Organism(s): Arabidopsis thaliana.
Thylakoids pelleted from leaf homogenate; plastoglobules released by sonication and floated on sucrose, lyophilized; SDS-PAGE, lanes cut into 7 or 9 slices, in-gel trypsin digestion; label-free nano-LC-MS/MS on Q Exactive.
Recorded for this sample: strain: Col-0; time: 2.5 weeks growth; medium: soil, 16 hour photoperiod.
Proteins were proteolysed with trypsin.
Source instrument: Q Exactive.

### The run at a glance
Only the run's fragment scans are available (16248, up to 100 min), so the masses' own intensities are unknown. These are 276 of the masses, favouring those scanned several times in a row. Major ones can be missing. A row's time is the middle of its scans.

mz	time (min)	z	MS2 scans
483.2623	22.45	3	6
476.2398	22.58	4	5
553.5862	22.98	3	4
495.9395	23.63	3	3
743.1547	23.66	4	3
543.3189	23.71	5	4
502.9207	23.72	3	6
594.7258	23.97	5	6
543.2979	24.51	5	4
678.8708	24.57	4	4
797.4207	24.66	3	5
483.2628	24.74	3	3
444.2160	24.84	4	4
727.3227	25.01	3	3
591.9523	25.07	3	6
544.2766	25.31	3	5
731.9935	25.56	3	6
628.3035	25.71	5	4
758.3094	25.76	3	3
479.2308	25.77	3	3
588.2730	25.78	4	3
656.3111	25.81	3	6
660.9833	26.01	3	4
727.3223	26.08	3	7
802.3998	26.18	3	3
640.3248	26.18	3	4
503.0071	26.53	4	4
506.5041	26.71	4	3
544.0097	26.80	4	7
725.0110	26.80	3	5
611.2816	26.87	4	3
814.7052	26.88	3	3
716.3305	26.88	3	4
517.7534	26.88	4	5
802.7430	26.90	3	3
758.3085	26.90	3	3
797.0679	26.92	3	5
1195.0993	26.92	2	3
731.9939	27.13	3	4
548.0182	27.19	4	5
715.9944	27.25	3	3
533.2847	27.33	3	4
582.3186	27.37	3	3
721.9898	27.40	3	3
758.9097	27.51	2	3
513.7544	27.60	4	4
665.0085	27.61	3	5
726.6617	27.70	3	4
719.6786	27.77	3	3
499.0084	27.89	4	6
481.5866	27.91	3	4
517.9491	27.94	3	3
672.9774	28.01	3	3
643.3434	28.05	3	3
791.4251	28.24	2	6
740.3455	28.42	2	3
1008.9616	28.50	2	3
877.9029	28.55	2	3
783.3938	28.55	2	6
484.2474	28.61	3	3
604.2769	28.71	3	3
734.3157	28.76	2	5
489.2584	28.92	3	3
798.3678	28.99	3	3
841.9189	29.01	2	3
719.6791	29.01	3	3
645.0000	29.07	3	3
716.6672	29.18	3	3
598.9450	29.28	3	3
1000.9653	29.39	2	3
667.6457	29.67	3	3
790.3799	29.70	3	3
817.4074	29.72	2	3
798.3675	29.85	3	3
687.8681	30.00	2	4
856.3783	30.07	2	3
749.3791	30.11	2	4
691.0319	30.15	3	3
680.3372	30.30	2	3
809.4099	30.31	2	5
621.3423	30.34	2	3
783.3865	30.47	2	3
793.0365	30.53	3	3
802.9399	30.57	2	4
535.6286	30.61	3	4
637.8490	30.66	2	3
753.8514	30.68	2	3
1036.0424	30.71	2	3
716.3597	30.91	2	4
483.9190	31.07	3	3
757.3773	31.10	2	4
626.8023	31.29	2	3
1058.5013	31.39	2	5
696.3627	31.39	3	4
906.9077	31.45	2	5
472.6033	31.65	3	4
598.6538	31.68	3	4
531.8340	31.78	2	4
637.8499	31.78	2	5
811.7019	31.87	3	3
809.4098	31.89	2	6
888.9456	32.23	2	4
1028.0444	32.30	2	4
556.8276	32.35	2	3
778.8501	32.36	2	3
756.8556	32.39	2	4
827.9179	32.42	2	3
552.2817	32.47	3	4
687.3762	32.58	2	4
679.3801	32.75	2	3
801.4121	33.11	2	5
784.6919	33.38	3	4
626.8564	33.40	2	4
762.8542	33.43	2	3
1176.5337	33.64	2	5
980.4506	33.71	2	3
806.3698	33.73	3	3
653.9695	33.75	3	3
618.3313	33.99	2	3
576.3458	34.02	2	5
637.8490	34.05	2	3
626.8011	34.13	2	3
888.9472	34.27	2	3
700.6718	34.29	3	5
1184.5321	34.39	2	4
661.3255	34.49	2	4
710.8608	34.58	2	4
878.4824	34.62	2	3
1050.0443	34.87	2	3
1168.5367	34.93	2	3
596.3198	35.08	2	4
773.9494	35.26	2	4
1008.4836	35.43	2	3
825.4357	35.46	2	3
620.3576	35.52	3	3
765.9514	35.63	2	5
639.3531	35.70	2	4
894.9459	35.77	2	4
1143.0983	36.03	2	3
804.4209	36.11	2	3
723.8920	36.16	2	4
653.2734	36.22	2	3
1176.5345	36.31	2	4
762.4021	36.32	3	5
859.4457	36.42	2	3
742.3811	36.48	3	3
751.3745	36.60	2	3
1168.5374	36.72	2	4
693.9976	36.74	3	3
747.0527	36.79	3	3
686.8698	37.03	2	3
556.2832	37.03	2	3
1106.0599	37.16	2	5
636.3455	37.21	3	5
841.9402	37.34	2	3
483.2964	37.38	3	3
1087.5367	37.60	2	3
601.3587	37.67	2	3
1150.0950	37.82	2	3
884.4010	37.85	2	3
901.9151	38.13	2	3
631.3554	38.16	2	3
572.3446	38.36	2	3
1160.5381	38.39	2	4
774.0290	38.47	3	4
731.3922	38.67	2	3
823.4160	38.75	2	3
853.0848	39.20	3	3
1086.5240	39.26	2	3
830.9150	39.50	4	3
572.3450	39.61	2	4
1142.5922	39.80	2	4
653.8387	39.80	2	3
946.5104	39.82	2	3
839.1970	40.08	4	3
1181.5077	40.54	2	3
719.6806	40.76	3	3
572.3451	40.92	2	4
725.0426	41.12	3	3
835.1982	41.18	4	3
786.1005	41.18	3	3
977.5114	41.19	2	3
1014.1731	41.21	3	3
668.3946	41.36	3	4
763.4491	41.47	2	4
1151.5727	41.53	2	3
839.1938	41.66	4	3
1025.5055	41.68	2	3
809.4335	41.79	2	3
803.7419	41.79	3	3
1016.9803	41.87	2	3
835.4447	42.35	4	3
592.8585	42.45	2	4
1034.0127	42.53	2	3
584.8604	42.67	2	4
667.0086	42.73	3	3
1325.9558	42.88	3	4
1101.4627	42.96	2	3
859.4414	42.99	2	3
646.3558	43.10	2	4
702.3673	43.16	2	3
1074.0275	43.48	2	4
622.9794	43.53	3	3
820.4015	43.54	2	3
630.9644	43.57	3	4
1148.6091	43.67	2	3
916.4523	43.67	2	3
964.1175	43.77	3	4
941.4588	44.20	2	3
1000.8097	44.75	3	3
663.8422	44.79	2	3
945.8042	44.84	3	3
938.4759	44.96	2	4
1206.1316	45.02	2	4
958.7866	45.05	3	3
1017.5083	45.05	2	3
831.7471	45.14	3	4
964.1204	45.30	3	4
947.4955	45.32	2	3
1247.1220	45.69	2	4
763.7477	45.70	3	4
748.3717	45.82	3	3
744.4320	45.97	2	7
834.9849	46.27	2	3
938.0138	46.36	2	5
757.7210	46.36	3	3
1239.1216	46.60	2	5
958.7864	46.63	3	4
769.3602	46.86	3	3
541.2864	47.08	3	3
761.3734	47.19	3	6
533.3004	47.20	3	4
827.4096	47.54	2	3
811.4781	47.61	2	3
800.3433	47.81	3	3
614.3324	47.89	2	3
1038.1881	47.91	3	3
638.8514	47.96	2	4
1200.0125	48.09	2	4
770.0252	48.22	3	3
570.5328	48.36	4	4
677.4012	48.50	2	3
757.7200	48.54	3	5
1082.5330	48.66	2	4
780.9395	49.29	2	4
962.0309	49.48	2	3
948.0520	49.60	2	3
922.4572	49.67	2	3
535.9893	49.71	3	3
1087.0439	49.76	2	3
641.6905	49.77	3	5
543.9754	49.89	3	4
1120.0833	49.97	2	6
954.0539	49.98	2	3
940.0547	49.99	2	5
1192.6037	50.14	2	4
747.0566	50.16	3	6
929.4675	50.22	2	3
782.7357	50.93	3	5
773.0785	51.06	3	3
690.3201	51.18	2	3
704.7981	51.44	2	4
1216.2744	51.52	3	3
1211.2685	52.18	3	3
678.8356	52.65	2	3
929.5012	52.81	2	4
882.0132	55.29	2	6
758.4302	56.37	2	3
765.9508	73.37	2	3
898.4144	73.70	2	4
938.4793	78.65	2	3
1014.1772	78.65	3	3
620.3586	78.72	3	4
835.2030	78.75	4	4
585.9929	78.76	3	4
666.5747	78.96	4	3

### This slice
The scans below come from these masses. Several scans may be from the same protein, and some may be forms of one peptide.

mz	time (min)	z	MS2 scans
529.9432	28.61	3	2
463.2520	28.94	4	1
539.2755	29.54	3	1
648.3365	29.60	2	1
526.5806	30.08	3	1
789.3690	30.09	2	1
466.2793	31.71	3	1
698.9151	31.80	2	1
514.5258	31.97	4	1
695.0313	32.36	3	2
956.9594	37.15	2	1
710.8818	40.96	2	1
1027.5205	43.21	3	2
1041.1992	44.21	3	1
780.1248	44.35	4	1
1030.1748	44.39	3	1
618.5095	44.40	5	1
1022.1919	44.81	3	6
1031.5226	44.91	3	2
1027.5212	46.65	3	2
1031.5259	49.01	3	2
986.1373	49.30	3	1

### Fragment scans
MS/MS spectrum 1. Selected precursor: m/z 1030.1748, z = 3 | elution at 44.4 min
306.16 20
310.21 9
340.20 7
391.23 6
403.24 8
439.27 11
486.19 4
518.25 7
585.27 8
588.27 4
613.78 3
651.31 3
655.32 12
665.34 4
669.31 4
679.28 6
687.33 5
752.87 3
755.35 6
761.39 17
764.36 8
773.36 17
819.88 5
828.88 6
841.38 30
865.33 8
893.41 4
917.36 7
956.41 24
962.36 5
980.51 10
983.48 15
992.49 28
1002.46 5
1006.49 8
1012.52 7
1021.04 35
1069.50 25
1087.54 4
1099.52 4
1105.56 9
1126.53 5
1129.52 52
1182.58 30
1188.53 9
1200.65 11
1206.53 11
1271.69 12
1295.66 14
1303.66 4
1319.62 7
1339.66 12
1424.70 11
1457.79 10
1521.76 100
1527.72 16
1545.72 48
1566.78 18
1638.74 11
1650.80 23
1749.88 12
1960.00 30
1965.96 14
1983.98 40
Marked peaks: y4 (518.25), y5 +H (655.32), y7 +GE (841.38), y8 +D (956.41), y9 +L (1069.50), y10 +L (1182.58), y11 +I (1295.66), y12 +E (1424.70), y13 +P (1521.76), y13 2+ (761.39), y14 +E (1650.80), y15 +V (1749.88), y17 +PI (1960.00), y17 2+ (980.51), b9 (917.36), b11 +LV (1129.52), b13 +PI (1339.66), y13-NH3 2+ (752.87), y18-H2O 2+ (1021.04), int(LVP) (310.21)
Leading candidate: YAAISQDSGLVPIVEPEILLDGEHDIDR plus an aluminium ion in place of three protons (+23.958 Da), site not determined
Conf.: possible
Source protein: Fructose-bisphosphate aldolase 2, chloroplastic (FBA2, Q944G9), if the peptide is right

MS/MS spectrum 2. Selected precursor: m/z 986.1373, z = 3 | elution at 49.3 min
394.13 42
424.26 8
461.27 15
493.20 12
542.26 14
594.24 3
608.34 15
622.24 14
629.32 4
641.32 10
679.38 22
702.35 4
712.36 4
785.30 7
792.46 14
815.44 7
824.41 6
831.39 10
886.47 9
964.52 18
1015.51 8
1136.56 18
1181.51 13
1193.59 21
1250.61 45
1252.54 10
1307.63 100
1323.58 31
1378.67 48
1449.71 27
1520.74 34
Marked peaks: y4 (461.27), y5 +F (608.34), y6 +A (679.38), y7 +I (792.46), y9 +GD (964.52), y11 +GD (1136.56), y12 +G (1193.59), y13 +G (1250.61), y14 +G (1307.63), y15 +A (1378.67), y16 +A (1449.71), y17 +A (1520.74), b3 +DYD (394.13), b4 +V (493.20), b5 +E (622.24), b6 +Y (785.30), b10 (1181.51), b11 +A (1252.54), b12 +A (1323.58)
Leading candidate: DYDVEYDPLAAAIAAAGGGGDGDIAFVQSK
Conf.: confident
Source protein: PLASTID TRANSCRIPTIONALLY ACTIVE protein 6, chloroplastic (PTAC6, Q9XI19)

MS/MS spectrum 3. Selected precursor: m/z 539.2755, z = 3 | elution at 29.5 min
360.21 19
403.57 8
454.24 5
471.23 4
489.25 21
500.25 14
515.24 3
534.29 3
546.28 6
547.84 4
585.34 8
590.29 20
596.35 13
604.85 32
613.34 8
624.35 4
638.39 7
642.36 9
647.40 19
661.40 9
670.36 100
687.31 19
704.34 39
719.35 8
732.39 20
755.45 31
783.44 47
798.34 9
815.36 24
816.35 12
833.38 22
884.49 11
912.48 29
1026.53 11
Marked peaks: y4 (489.25), y5 +T (590.29), y6 +N (704.34), y7 +E (833.38), b4 (500.25), b5 +I (613.34), b6 +G (670.36), b7 +L (783.44), b8 +E (912.48), b9 +N (1026.53), y4-H2O (471.23), y6-NH3 (687.31), y7-H2O (815.36), y7-NH3 (816.35), a6 (642.36), a7 (755.45), a8 (884.49)
Leading candidate: RLDS(+27.99)IGLENTEANR
Conf.: possible
Other contenders: (+27.99)-RLDSIGLENTEANR (possible)
Localization is not certain.
Source protein: Fructose-bisphosphate aldolase 2, chloroplastic (FBA2, Q944G9)

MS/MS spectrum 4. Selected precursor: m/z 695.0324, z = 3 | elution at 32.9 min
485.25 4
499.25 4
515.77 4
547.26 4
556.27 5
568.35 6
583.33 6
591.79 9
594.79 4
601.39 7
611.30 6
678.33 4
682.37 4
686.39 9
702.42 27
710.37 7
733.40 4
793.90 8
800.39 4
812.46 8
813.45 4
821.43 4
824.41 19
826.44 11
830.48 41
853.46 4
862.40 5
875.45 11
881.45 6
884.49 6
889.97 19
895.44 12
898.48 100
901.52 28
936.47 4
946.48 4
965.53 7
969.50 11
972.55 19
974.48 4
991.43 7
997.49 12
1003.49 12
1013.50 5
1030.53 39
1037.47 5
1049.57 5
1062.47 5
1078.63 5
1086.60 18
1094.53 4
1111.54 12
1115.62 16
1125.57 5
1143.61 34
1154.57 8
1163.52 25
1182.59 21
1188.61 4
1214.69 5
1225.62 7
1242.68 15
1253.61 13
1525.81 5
Marked peaks: y6 (702.42), y7 +Q (830.48), y8 +A (901.52), y9 +A (972.55), y10 +N (1086.60), y14 (1525.81), y17 2+ +GGR (898.48), b9 (997.49), b9 2+ (499.25), b10 +N (1111.54), b10 2+ (556.27), b11 2+ +A (591.79), b12 +A (1253.61), y7-H2O (812.46), y7-NH3 (813.45), y8-NH3 (884.49), y17-NH3 2+ (889.97), b10-H2O 2+ (547.26), b18-NH3 2+ (946.48), a9 (969.50), a12 (1225.62)
Leading candidate: TWGGRPENVNAAQT(+27.99)TLLAR
Conf.: unlikely
Other contenders: TWGGRPENVNAAQTT(+27.99)LLAR (unlikely)
Localization is not certain.
Source protein: Fructose-bisphosphate aldolase 2, chloroplastic (FBA2, Q944G9), if the peptide is right

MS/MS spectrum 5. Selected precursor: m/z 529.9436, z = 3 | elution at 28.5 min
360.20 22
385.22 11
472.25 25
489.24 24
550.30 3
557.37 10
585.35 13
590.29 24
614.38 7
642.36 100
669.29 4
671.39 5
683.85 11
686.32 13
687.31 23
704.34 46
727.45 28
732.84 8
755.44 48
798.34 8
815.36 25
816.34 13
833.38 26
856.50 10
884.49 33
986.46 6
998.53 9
Marked peaks: y3 +ANR (360.20), y4 +E (489.24), y5 +T (590.29), y6 +N (704.34), y7 +E (833.38), b3 +RLD (385.22), b4 +S (472.25), b6 +IG (642.36), b7 +L (755.44), b8 +E (884.49), b9 +N (998.53), y6-H2O (686.32), y6-NH3 (687.31), y7-H2O (815.36), y7-NH3 (816.34), y9-NH3 (986.46), a7 (727.45), a8 (856.50)
Leading candidate: RLDSIGLENTEANR
Conf.: confident
Source protein: Fructose-bisphosphate aldolase 2, chloroplastic (FBA2, Q944G9)

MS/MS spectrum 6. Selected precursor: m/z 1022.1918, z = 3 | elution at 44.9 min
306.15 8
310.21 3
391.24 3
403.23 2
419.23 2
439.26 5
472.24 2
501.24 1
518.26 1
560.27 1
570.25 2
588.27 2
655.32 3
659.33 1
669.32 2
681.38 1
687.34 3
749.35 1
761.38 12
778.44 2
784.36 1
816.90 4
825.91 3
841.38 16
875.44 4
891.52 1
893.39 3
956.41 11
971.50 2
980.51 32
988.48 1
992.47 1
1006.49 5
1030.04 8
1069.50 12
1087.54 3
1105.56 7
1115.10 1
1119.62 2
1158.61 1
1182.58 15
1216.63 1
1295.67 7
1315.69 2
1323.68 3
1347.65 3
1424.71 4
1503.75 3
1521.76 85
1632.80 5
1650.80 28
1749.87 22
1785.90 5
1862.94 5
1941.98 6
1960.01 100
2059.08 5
Marked peaks: y3 +IDR (403.23), y4 +D (518.26), y5 +H (655.32), y6 +E (784.36), y7 +G (841.38), y8 +D (956.41), y9 +L (1069.50), y10 +L (1182.58), y11 +I (1295.67), y12 +E (1424.71), y13 +P (1521.76), y13 2+ (761.38), y14 +E (1650.80), y14 2+ (825.91), y15 +V (1749.87), y15 2+ (875.44), y16 +I (1862.94), y17 +P (1960.01), y17 2+ (980.51), y18 +V (2059.08), y18 2+ (1030.04), y20 2+ +GL (1115.10), y21 2+ +S (1158.61), y24 2+ +SQD (1323.68), b3 +YAA (306.15), b4 +I (419.23), b7 +SQD (749.35), b9 +SG (893.39), b10 +L (1006.49), b11 +V (1105.56), b13 +PI (1315.69), y4-NH3 (501.24), y13-H2O (1503.75), y14-H2O (1632.80), y14-H2O 2+ (816.90), y17-H2O 2+ (971.50), b10-H2O (988.48), b11-H2O (1087.54), int(PEILLD) (681.38)
Leading candidate: YAAISQDSGLVPIVEPEILLDGEHDIDR
Conf.: confident
Source protein: Fructose-bisphosphate aldolase 2, chloroplastic (FBA2, Q944G9)

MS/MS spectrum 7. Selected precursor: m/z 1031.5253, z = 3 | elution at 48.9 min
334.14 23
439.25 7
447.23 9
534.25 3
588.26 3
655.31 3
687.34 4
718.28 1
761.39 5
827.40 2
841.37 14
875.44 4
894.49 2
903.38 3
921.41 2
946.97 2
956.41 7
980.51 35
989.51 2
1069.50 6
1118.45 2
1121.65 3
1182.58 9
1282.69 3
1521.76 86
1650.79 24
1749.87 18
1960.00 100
Marked peaks: y5 (655.31), y8 +DGE (956.41), y9 +L (1069.50), y10 +L (1182.58), y13 +PEI (1521.76), y13 2+ (761.39), y14 +E (1650.79), y15 +V (1749.87), y15 2+ (875.44), y17 +PI (1960.00), y17 2+ (980.51), b3 +(+27.99)-YAA (334.14), b4 +I (447.23), b5 +S (534.25), b9 (921.41), b9-H2O (903.38)
Leading candidate: (+27.99)-YAAISQDSGLVPIVEPEILLDGEHDIDR
Conf.: possible
Source protein: Fructose-bisphosphate aldolase 2, chloroplastic (FBA2, Q944G9), if the peptide is right

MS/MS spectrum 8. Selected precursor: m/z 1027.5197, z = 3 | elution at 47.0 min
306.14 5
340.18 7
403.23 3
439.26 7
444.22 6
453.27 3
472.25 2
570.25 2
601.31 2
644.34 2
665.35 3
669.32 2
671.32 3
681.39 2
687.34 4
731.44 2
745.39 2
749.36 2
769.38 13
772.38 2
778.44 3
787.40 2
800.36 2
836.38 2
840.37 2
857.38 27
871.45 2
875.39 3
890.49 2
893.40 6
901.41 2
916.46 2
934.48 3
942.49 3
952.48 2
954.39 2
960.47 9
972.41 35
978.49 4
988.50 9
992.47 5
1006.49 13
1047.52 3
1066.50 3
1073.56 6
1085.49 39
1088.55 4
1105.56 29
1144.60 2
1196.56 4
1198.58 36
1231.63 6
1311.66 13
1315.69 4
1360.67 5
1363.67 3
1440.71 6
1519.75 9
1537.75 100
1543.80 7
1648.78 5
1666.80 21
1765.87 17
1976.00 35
Compared with scan 6, this peptide measures about 15.98 Da heavier. The peaks in common include scan 6's b3, b7, b9, b10, b11, b13 and y3. Shifted by that mass: that scan's y6 to 800.36, y7 to 857.38, y8 to 972.41, y9 to 1085.49, y10 to 1198.58.
Marked peaks: y3 +IDR (403.23), y5 +H(+15.99)D (671.32), y6 +E (800.36), y7 +G (857.38), y8 +D (972.41), y9 +L (1085.49), y10 +L (1198.58), y11 +I (1311.66), y12 +E (1440.71), y13 +P (1537.75), y13 2+ (769.38), y14 +E (1666.80), y15 +V (1765.87), y17 +PI (1976.00), y17 2+ (988.50), b3 +YAA (306.14), b7 (749.36), b8 +S (836.38), b9 +G (893.40), b10 +L (1006.49), b11 +V (1105.56), b13 +PI (1315.69), b15 +VE (1543.80), y8-H2O (954.39), y13-H2O (1519.75), y14-H2O (1648.78), b9-H2O (875.39), a10 (978.49), int(PEIL) (453.27), int(PIVEPE) (665.35), int(PEILLD) (681.39)
Leading candidate: YAAISQDSGLVPIVEPEILLDGEH(+15.99)DIDR
Conf.: likely
Source protein: Fructose-bisphosphate aldolase 2, chloroplastic (FBA2, Q944G9), if the peptide is right

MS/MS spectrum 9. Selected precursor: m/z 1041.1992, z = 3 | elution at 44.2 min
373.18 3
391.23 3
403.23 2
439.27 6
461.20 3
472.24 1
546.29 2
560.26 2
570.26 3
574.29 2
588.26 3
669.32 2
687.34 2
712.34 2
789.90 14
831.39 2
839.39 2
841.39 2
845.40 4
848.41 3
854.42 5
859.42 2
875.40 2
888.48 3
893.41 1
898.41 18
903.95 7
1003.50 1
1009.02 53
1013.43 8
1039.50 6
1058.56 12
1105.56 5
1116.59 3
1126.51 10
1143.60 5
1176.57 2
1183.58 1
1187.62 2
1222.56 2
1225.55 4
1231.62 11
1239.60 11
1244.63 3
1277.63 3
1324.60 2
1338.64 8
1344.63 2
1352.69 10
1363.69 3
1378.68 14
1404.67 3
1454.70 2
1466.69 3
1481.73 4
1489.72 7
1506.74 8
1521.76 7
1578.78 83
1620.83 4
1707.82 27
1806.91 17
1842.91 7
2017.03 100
Against scan 6, this peptide measures about 57.02 Da heavier. Shared peaks include that scan's b9, b11 and y3. Moved by the same mass: that scan's y5 to 712.34, y6 to 841.39, y7 to 898.41, y8 to 1013.43, y9 to 1126.51.
Marked peaks: y3 +IDR (403.23), y5 +H(+57.02)D (712.34), y6 +E (841.39), y7 +G (898.41), y8 +D (1013.43), y9 +L (1126.51), y10 +L (1239.60), y11 +I (1352.69), y12 +E (1481.73), y13 +P (1578.78), y13 2+ (789.90), y14 +E (1707.82), y14 2+ (854.42), y15 +V (1806.91), y15 2+ (903.95), y17 +PI (2017.03), y17 2+ (1009.02), y18 2+ +V (1058.56), y20 2+ +GL (1143.60), y22 2+ +DS (1244.63), b9 (893.41), b11 +LV (1105.56), y10-NH3 (1222.56), y14-H2O 2+ (845.40), b9-H2O (875.40)
Leading candidate: YAAISQDSGLVPIVEPEILLDGEH(+57.02)DIDR
Conf.: likely
Source protein: Fructose-bisphosphate aldolase 2, chloroplastic (FBA2, Q944G9), if the peptide is right

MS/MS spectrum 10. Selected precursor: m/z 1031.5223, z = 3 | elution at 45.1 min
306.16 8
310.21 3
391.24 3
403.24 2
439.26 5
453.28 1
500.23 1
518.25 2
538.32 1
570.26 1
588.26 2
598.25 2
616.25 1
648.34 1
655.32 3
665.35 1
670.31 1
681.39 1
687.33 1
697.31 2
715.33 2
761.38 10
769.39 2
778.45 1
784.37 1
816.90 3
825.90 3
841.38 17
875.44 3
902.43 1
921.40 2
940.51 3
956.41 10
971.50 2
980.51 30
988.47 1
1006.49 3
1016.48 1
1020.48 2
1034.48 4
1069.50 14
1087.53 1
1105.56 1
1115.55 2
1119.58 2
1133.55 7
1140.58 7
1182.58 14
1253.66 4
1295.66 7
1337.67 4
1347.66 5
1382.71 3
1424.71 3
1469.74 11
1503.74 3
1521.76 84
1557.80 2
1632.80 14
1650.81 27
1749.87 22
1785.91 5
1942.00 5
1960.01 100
Marked peaks: y5 (655.32), y6 +E (784.37), y7 +G (841.38), y8 +D (956.41), y9 +L (1069.50), y10 +L (1182.58), y11 +I (1295.66), y11 2+ (648.34), y12 +E (1424.71), y13 +P (1521.76), y13 2+ (761.38), y14 +E (1650.81), y14 2+ (825.90), y15 +V (1749.87), y15 2+ (875.44), y17 +PI (1960.01), y17 2+ (980.51), y24 2+ (1337.67), b9 (921.40), b10 +L (1034.48), b11 +V (1133.55), y13-H2O (1503.74), y14-H2O (1632.80), y14-H2O 2+ (816.90), y17-H2O (1942.00), y17-H2O 2+ (971.50), b10-H2O (1016.48), b11-H2O (1115.55), a10 (1006.49), a11 (1105.56), int(LVP) (310.21), int(PIVE) (439.26), int(PIVEPE) (665.35), int(PEILLD) (681.39)
Leading candidate: YAAIS(+27.99)QDSGLVPIVEPEILLDGEHDIDR
Conf.: possible
Other contenders: YAAISQDS(+27.99)GLVPIVEPEILLDGEHDIDR (possible)
Localization is not certain.
Source protein: Fructose-bisphosphate aldolase 2, chloroplastic (FBA2, Q944G9)

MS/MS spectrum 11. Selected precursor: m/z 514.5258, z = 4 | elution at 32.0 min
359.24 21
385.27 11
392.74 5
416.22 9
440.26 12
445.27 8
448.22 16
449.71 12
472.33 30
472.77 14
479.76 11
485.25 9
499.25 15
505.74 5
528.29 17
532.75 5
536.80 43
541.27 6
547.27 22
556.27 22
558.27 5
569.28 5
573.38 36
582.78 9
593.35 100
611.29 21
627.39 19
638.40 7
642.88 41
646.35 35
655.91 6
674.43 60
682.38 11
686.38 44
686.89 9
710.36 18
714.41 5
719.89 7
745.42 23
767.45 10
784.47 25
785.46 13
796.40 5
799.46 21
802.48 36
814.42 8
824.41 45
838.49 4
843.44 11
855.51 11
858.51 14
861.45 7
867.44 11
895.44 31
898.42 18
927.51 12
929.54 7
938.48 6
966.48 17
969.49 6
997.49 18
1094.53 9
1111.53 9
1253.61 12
Marked peaks: y3 +LAR (359.24), y4 +L (472.33), y5 +T (573.38), y6 +T (674.43), y7 +Q (802.48), b5 (558.27), b8 +PEN (898.42), b8 2+ (449.71), b9 +V (997.49), b9 2+ (499.25), b10 +N (1111.53), b10 2+ (556.27), b12 +AA (1253.61), y7-H2O (784.47), y7-NH3 (785.46), y7-H2O 2+ (392.74), y8-H2O (855.51), b11-H2O 2+ (582.78), a9 (969.49)
Leading candidate: TWGGRPENVNAAQTTLLAR
Conf.: confident
Source protein: Fructose-bisphosphate aldolase 2, chloroplastic (FBA2, Q944G9)

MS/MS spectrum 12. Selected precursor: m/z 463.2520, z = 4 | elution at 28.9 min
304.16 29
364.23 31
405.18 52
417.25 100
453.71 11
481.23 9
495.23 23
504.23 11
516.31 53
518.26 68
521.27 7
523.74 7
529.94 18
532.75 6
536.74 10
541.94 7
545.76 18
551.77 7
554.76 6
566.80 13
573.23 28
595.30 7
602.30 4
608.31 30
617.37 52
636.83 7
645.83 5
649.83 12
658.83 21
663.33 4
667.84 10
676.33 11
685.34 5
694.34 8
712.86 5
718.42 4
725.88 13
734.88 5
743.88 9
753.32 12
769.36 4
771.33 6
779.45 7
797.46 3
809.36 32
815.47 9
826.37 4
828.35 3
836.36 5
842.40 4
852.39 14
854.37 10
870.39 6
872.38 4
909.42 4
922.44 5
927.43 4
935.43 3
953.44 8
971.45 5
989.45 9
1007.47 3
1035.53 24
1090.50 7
Marked peaks: y2 +ER (304.16), y3 +I (417.25), y4 +V (516.31), y5 +T (617.37), y6 +T (718.42), y7 +P (815.47), y12 2+ (694.34), y13 2+ +V (743.88), y14 3+ +H (541.94), b3 +IIH (364.23), b9 (1035.53), b9 2+ (518.26), b10 2+ +P (566.80), b12 2+ +TT (667.84), y7-H2O (797.46), y12-H2O 2+ (685.34), y13-H2O 2+ (734.88), b11-H2O 2+ (608.31), b12-H2O 2+ (658.83)
Leading candidate: IIHVGERDDPTTVIER
Conf.: confident
Source protein: PLASTID TRANSCRIPTIONALLY ACTIVE protein 6, chloroplastic (PTAC6, Q9XI19)

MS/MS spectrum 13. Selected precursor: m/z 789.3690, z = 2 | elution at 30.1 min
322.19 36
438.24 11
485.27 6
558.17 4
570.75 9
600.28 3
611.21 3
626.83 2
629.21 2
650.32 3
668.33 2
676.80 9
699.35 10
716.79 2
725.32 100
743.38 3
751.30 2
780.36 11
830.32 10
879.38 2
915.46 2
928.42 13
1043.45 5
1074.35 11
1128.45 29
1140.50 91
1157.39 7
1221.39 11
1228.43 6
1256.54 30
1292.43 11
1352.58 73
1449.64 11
Marked peaks: y2 +FR (322.19), y4 +YD (600.28), y5 +V (699.35), y7 +ND (928.42), y8 +D (1043.45), y9 +P (1140.50), y9 2+ (570.75), y11 +PD (1352.58), y11 2+ (676.80), y12 +P (1449.64), y12 2+ (725.32), b4 (438.24), b6 +PD (650.32), b8 +ND (879.38), b11 +VYD (1256.54), y12-NH3 2+ (716.79), precursor-H2O 2+ (780.36)
Leading candidate: KPPDPDNDVYDFR
Conf.: confident
Source protein: PLASTID TRANSCRIPTIONALLY ACTIVE protein 6, chloroplastic (PTAC6, Q9XI19)

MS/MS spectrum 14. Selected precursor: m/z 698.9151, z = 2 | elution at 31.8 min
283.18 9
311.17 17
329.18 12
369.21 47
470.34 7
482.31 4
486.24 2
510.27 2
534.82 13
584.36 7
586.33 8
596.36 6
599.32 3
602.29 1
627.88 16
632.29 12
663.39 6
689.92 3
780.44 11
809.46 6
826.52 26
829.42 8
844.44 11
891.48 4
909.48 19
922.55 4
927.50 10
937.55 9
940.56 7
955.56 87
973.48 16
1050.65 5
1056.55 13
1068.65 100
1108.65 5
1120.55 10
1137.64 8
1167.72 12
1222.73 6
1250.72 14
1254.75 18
Marked peaks: y4 (470.34), y7 +EAR (826.52), y8 +E (955.56), y9 +I (1068.65), y9 2+ (534.82), y10 +V (1167.72), y10 2+ (584.36), y11 +S (1254.75), y11 2+ (627.88), y12 2+ +A (663.39), b4 (329.18), b9 (927.50), b11 +PL (1137.64), b12 +L (1250.72), y8-H2O (937.55), y9-H2O (1050.65), b4-H2O (311.17), b9-H2O (909.48), a12 (1222.73), precursor-H2O 2+ (689.92), int(EEAR) (486.24)
Leading candidate: AASVIEEARPLLK
Conf.: confident
Source protein: Protein TRIGALACTOSYLDIACYLGLYCEROL 2, chloroplastic (TGD2, Q9LTR2)

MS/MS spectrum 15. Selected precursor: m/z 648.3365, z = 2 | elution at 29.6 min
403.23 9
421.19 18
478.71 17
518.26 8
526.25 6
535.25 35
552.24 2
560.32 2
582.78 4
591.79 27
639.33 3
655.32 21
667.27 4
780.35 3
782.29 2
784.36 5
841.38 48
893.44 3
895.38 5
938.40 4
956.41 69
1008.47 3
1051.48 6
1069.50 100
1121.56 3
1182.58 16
Relative to scan 6, the neutral mass is about 1768.90 Da lighter. Shared peaks include that scan's y3, y4, y5, y6, y7, y8, y9 and y10.
Marked peaks: y3 +IDR (403.23), y4 +D (518.26), y5 +H (655.32), y6 +E (784.36), y7 +G (841.38), y7 2+ (421.19), y8 +D (956.41), y8 2+ (478.71), y9 +L (1069.50), y9 2+ (535.25), y10 +L (1182.58), y10 2+ (591.79), b8 (893.44), b10 +ID (1121.56), y8-H2O (938.40), y9-H2O (1051.48), y9-H2O 2+ (526.25), y10-H2O 2+ (582.78), precursor-H2O 2+ (639.33)
Leading candidate: ILLDGEHDIDR
Conf.: confident
Source protein: Fructose-bisphosphate aldolase 2, chloroplastic (FBA2, Q944G9)

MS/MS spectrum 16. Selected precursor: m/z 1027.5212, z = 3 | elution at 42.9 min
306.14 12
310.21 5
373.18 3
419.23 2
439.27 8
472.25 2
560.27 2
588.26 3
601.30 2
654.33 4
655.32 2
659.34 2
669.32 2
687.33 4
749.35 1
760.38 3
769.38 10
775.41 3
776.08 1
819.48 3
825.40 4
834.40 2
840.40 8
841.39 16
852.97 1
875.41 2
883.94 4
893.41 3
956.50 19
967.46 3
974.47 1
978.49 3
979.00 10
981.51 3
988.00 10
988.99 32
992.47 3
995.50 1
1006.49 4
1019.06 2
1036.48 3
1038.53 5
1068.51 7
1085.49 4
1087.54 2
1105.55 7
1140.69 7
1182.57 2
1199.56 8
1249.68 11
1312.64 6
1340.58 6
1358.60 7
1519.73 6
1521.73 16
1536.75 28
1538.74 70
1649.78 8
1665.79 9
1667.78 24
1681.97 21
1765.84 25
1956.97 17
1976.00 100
Marked peaks: y5 (655.32), y7 +GE (841.39), y10 +LLD (1182.57), y13 2+ +P(+15.99)EI (769.38), y15 +VE (1765.84), y17 +PI (1976.00), b4 (419.23), b7 +SQD (749.35), b9 +SG (893.41), b10 +L (1006.49), b11 +V (1105.55), y13-H2O (1519.73), y13-H2O 2+ (760.38), y14-NH3 (1649.78), y14-NH3 2+ (825.40), b11-H2O (1087.54), a10 (978.49)
Leading candidate: YAAISQDSGLVPIVEP(+15.99)EILLDGEHDIDR
Conf.: unlikely
Source protein: Fructose-bisphosphate aldolase 2, chloroplastic (FBA2, Q944G9), if the peptide is right

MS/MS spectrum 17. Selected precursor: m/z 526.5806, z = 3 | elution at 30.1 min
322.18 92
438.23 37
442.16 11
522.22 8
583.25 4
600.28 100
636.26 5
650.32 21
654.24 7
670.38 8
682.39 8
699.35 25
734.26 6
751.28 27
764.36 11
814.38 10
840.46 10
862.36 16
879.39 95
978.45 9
The same neutral mass as scan 13, at another charge and at about the same time. The peaks in common include scan 13's b4, b6, b8, y2, y4 and y5.
Marked peaks: y2 +FR (322.18), y4 +YD (600.28), y5 +V (699.35), y6 +D (814.38), y8 2+ +DN (522.22), b4 (438.23), b6 +PD (650.32), b7 +N (764.36), b8 +D (879.39), b9 +V (978.45), y4-NH3 (583.25), b8-NH3 (862.36), int(DPDN) (442.16), int(PPDPDN) (636.26), int(PDPDND) (654.24)
Leading candidate: KPPDPDNDVYDFR
Conf.: confident
Source protein: PLASTID TRANSCRIPTIONALLY ACTIVE protein 6, chloroplastic (PTAC6, Q9XI19)

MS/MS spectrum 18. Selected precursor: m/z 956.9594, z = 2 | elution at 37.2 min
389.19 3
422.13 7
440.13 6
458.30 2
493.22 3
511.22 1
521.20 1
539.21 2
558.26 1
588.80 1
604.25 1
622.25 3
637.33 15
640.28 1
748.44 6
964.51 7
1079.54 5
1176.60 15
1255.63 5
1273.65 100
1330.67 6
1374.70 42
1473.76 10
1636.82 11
Marked peaks: y6 (748.44), y8 +TD (964.51), y9 +D (1079.54), y10 +P (1176.60), y10 2+ (588.80), y11 +P (1273.65), y11 2+ (637.33), y12 +T (1374.70), y13 +V (1473.76), y14 +Y (1636.82), y11-H2O (1255.63), b4-H2O (521.20), b5-H2O (622.25), int(M(+15.99)YVT) (511.22)
Leading candidate: EM(+15.99)YVTPPDTDIYSIPR
Conf.: confident
Source protein: PLASTID TRANSCRIPTIONALLY ACTIVE protein 6, chloroplastic (PTAC6, Q9XI19)

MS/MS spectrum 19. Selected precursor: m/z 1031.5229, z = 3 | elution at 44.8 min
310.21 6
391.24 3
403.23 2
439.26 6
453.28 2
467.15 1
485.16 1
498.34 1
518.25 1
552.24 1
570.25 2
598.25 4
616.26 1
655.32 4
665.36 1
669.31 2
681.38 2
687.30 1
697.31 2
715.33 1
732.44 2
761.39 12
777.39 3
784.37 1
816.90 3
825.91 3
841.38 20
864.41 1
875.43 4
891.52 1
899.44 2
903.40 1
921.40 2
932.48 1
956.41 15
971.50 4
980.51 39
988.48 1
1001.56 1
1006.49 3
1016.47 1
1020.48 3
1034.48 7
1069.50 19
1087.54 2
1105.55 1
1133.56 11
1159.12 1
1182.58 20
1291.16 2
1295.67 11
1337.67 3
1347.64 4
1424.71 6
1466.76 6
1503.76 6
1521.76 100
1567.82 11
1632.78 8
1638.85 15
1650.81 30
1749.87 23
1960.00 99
Marked peaks: y3 +IDR (403.23), y4 +D (518.25), y5 +H (655.32), y6 +E (784.37), y7 +G (841.38), y8 +D (956.41), y9 +L (1069.50), y10 +L (1182.58), y11 +I (1295.67), y12 +E (1424.71), y13 +P (1521.76), y13 2+ (761.39), y14 +E (1650.81), y14 2+ (825.91), y15 +V (1749.87), y15 2+ (875.43), y17 +PI (1960.00), y17 2+ (980.51), y24 2+ (1337.67), b9 (921.40), b10 +L (1034.48), b11 +V (1133.56), y13-H2O (1503.76), y14-H2O (1632.78), y14-H2O 2+ (816.90), y17-H2O 2+ (971.50), b9-H2O (903.40), b10-H2O (1016.47), a10 (1006.49), a11 (1105.55), int(LVP) (310.21), int(PIVE) (439.26), int(PIVEPE) (665.36), int(PEILLD) (681.38)
Leading candidate: YAAIS(+27.99)QDSGLVPIVEPEILLDGEHDIDR
Conf.: possible
Other contenders: YAAISQDS(+27.99)GLVPIVEPEILLDGEHDIDR (possible)
Localization is not certain.
Source protein: Fructose-bisphosphate aldolase 2, chloroplastic (FBA2, Q944G9)

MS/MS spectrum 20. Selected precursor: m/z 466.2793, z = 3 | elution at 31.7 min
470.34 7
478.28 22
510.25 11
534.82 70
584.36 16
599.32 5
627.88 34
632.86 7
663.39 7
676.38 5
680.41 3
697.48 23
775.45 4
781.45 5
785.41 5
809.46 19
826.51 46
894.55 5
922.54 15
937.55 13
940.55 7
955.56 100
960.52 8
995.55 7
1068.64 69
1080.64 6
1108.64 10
The same neutral mass as scan 14, in a different charge state and at about the same time. The peaks in common include scan 14's y4, y7, y8, y9, y9 2+, y10 2+, y11 2+ and y12 2+.
Marked peaks: y4 (470.34), y6 +AR (697.48), y7 +E (826.51), y8 +E (955.56), y8 2+ (478.28), y9 +I (1068.64), y9 2+ (534.82), y10 2+ +V (584.36), y11 2+ +S (627.88), y12 2+ +A (663.39), y8-H2O (937.55)
Leading candidate: AASVIEEARPLLK
Conf.: confident
Source protein: Protein TRIGALACTOSYLDIACYLGLYCEROL 2, chloroplastic (TGD2, Q9LTR2)

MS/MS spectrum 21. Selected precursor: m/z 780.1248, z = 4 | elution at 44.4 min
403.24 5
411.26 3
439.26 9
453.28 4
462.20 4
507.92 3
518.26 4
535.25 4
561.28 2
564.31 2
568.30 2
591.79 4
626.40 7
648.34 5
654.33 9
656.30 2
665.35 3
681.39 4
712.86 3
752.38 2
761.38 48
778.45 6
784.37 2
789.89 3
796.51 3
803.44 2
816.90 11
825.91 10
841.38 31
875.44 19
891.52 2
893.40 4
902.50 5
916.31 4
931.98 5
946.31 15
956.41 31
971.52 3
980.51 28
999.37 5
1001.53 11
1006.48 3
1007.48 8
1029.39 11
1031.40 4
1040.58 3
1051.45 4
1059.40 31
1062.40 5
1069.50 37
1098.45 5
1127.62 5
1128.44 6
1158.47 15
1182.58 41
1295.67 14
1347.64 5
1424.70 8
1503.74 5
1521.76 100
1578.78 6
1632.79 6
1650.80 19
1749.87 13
Against scan 6, this peptide measures about 52.92 Da heavier. Recurring here: scan 6's y12, y13, y13 2+, y14, y14 2+, y15, y15 2+ and y17 2+. Moved by the same mass: scan 6's b9 to 946.31, b10 to 1059.40, b11 to 1158.47.
Marked peaks: y4 (518.26), y6 +EH (784.37), y7 +G (841.38), y8 +D (956.41), y9 +L (1069.50), y9 2+ (535.25), y10 +L (1182.58), y10 2+ (591.79), y11 +I (1295.67), y11 2+ (648.34), y12 +E (1424.70), y12 2+ (712.86), y13 +P (1521.76), y13 2+ (761.38), y13 3+ (507.92), y14 +E (1650.80), y14 2+ (825.91), y15 +V (1749.87), y15 2+ (875.44), y16 2+ +I (931.98), y17 2+ +P (980.51), b9 (946.31), b10 +L (1059.40), b11 +V (1158.47), y13-H2O (1503.74), y13-H2O 2+ (752.38), y14-H2O (1632.79), y14-H2O 2+ (816.90), y17-H2O 2+ (971.52), int(PIVE) (439.26), int(PIVEPE) (665.35)
Leading candidate: YAAISQDSGLVPIVEPEILLDGEHDIDR and an iron(III) ion in place of three protons (+52.911 Da), position not fixed by the fragments
Conf.: probable
Source protein: Fructose-bisphosphate aldolase 2, chloroplastic (FBA2, Q944G9)

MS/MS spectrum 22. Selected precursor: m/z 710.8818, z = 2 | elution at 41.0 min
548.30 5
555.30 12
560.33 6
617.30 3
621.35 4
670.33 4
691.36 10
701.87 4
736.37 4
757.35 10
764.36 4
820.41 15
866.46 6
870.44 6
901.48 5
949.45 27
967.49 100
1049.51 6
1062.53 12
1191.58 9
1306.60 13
Marked peaks: y5 (555.30), y6 +D (670.33), y7 +S (757.35), y8 +L (870.44), y9 +P (967.49), y10 2+ +K (548.30), b8 (866.46), precursor-H2O 2+ (701.87)
Leading candidate: (-17.03)-QTLKPLSDFGFGK
Conf.: confident
Source protein: Protein TRIGALACTOSYLDIACYLGLYCEROL 2, chloroplastic (TGD2, Q9LTR2)
Likely co-fragmented peptide: IDELEEMLTGNR, 2+, precursor 710.35. Ions: y6 (691.36), y9 (1062.53), y10 (1191.58), y11 (1306.60)

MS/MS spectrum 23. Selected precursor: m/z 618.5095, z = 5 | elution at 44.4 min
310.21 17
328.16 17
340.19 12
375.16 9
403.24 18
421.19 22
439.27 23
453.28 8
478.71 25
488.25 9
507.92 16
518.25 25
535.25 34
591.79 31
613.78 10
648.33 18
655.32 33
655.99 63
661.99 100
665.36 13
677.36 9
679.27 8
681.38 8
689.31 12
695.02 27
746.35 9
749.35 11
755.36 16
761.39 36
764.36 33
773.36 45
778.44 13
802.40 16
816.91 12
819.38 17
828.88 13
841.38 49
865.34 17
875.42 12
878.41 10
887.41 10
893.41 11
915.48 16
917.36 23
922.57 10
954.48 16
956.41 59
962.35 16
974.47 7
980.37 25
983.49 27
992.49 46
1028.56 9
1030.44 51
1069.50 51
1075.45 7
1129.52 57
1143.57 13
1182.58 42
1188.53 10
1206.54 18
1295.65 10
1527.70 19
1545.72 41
Against scan 6, the neutral mass is about 23.96 Da heavier. The peaks in common include that scan's y3, y4, y5, y7, y8, y9, y10 and y11. Moved by the same mass, divided by the ion's charge: scan 6's y13 to 1545.72, y13 2+ to 773.36, y15 2+ to 887.41, y17 2+ to 992.49.
Marked peaks: y3 +IDR (403.24), y4 +D (518.25), y5 +H (655.32), y5 2+ (328.16), y7 +GE (841.38), y7 2+ (421.19), y8 +D (956.41), y8 2+ (478.71), y9 +L (1069.50), y9 2+ (535.25), y10 +L (1182.58), y10 2+ (591.79), y11 +I (1295.65), y11 2+ (648.33), y13 +PE(+23.96) (1545.72), y13 2+ (773.36), y15 2+ +VE (887.41), y17 2+ +PI (992.49), y17 3+ (661.99), y18 3+ +V (695.02), b7 (749.35), b9 +SG (893.41), y13-H2O (1527.70), y13-H2O 2+ (764.36), y14-H2O 2+ (828.88), y15-H2O 2+ (878.41), y17-H2O 2+ (983.49), b5-H2O (488.25), int(LVP) (310.21), int(PIVEPE(+23.96)) (689.31)
Leading candidate: YAAISQDSGLVPIVEPEILLDGEHDIDR with an aluminium ion in place of three protons (+23.958 Da); the site is not settled
Conf.: probable
Source protein: Fructose-bisphosphate aldolase 2, chloroplastic (FBA2, Q944G9)

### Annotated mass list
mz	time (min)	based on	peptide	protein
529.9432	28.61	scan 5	RLDSIGLENTEANR	FBA2
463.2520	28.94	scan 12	IIHVGERDDPTTVIER	PTAC6
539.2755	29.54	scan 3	RLDS(+27.99)IGLENTEANR (site uncertain)	FBA2
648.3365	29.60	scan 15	ILLDGEHDIDR	FBA2
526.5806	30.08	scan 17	KPPDPDNDVYDFR	PTAC6
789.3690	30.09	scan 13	KPPDPDNDVYDFR	PTAC6
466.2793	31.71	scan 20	AASVIEEARPLLK	TGD2
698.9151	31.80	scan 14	AASVIEEARPLLK	TGD2
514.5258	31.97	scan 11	TWGGRPENVNAAQTTLLAR	FBA2
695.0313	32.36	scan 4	TWGGRPENVNAAQT(+27.99)TLLAR (only a guess)	FBA2, if the peptide is right
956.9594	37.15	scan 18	EM(+15.99)YVTPPDTDIYSIPR	PTAC6
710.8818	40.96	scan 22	(-17.03)-QTLKPLSDFGFGK	TGD2
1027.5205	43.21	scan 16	YAAISQDSGLVPIVEP(+15.99)EILLDGEHDIDR (only a guess)	FBA2, if the peptide is right
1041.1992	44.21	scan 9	YAAISQDSGLVPIVEPEILLDGEH(+57.02)DIDR (uncertain)	FBA2, if the peptide is right
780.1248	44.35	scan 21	YAAISQDSGLVPIVEPEILLDGEHDIDR, carrying an iron(III) ion in place of three protons (+52.911 Da) at an undetermined site	FBA2
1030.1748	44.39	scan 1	YAAISQDSGLVPIVEPEILLDGEHDIDR plus an aluminium ion in place of three protons (+23.958 Da), site not determined (only a guess)	FBA2, if the peptide is right
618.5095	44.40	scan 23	YAAISQDSGLVPIVEPEILLDGEHDIDR, carrying an aluminium ion in place of three protons (+23.958 Da) at an undetermined site	FBA2
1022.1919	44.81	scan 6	YAAISQDSGLVPIVEPEILLDGEHDIDR	FBA2
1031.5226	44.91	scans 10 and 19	YAAIS(+27.99)QDSGLVPIVEPEILLDGEHDIDR (site uncertain)	FBA2
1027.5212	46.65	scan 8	YAAISQDSGLVPIVEPEILLDGEH(+15.99)DIDR (uncertain)	FBA2, if the peptide is right
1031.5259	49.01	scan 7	(+27.99)-YAAISQDSGLVPIVEPEILLDGEHDIDR (only a guess)	FBA2, if the peptide is right
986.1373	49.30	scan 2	DYDVEYDPLAAAIAAAGGGGDGDIAFVQSK	PTAC6

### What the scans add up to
- Scans 2, 12, 13, 17 and 18: 4 peptides of PLASTID TRANSCRIPTIONALLY ACTIVE protein 6, chloroplastic (PTAC6, Q9XI19). These scans cover residues 83-112, 149-177 and 287-302 of its 328 residues.
- Scans 3, 5, 6, 10, 11, 15, 19, 21 and 23: 4 peptides of Fructose-bisphosphate aldolase 2, chloroplastic (FBA2, Q944G9). These scans cover residues 82-95, 211-238 and 348-366 of its 398 residues. Scans 1, 4, 7, 8, 9 and 16 may belong here too.
- Scans 14, 20 and 22: 2 peptides of Protein TRIGALACTOSYLDIACYLGLYCEROL 2, chloroplastic (TGD2, Q9LTR2). These scans cover residues 79-91 and 269-281 of its 381 residues.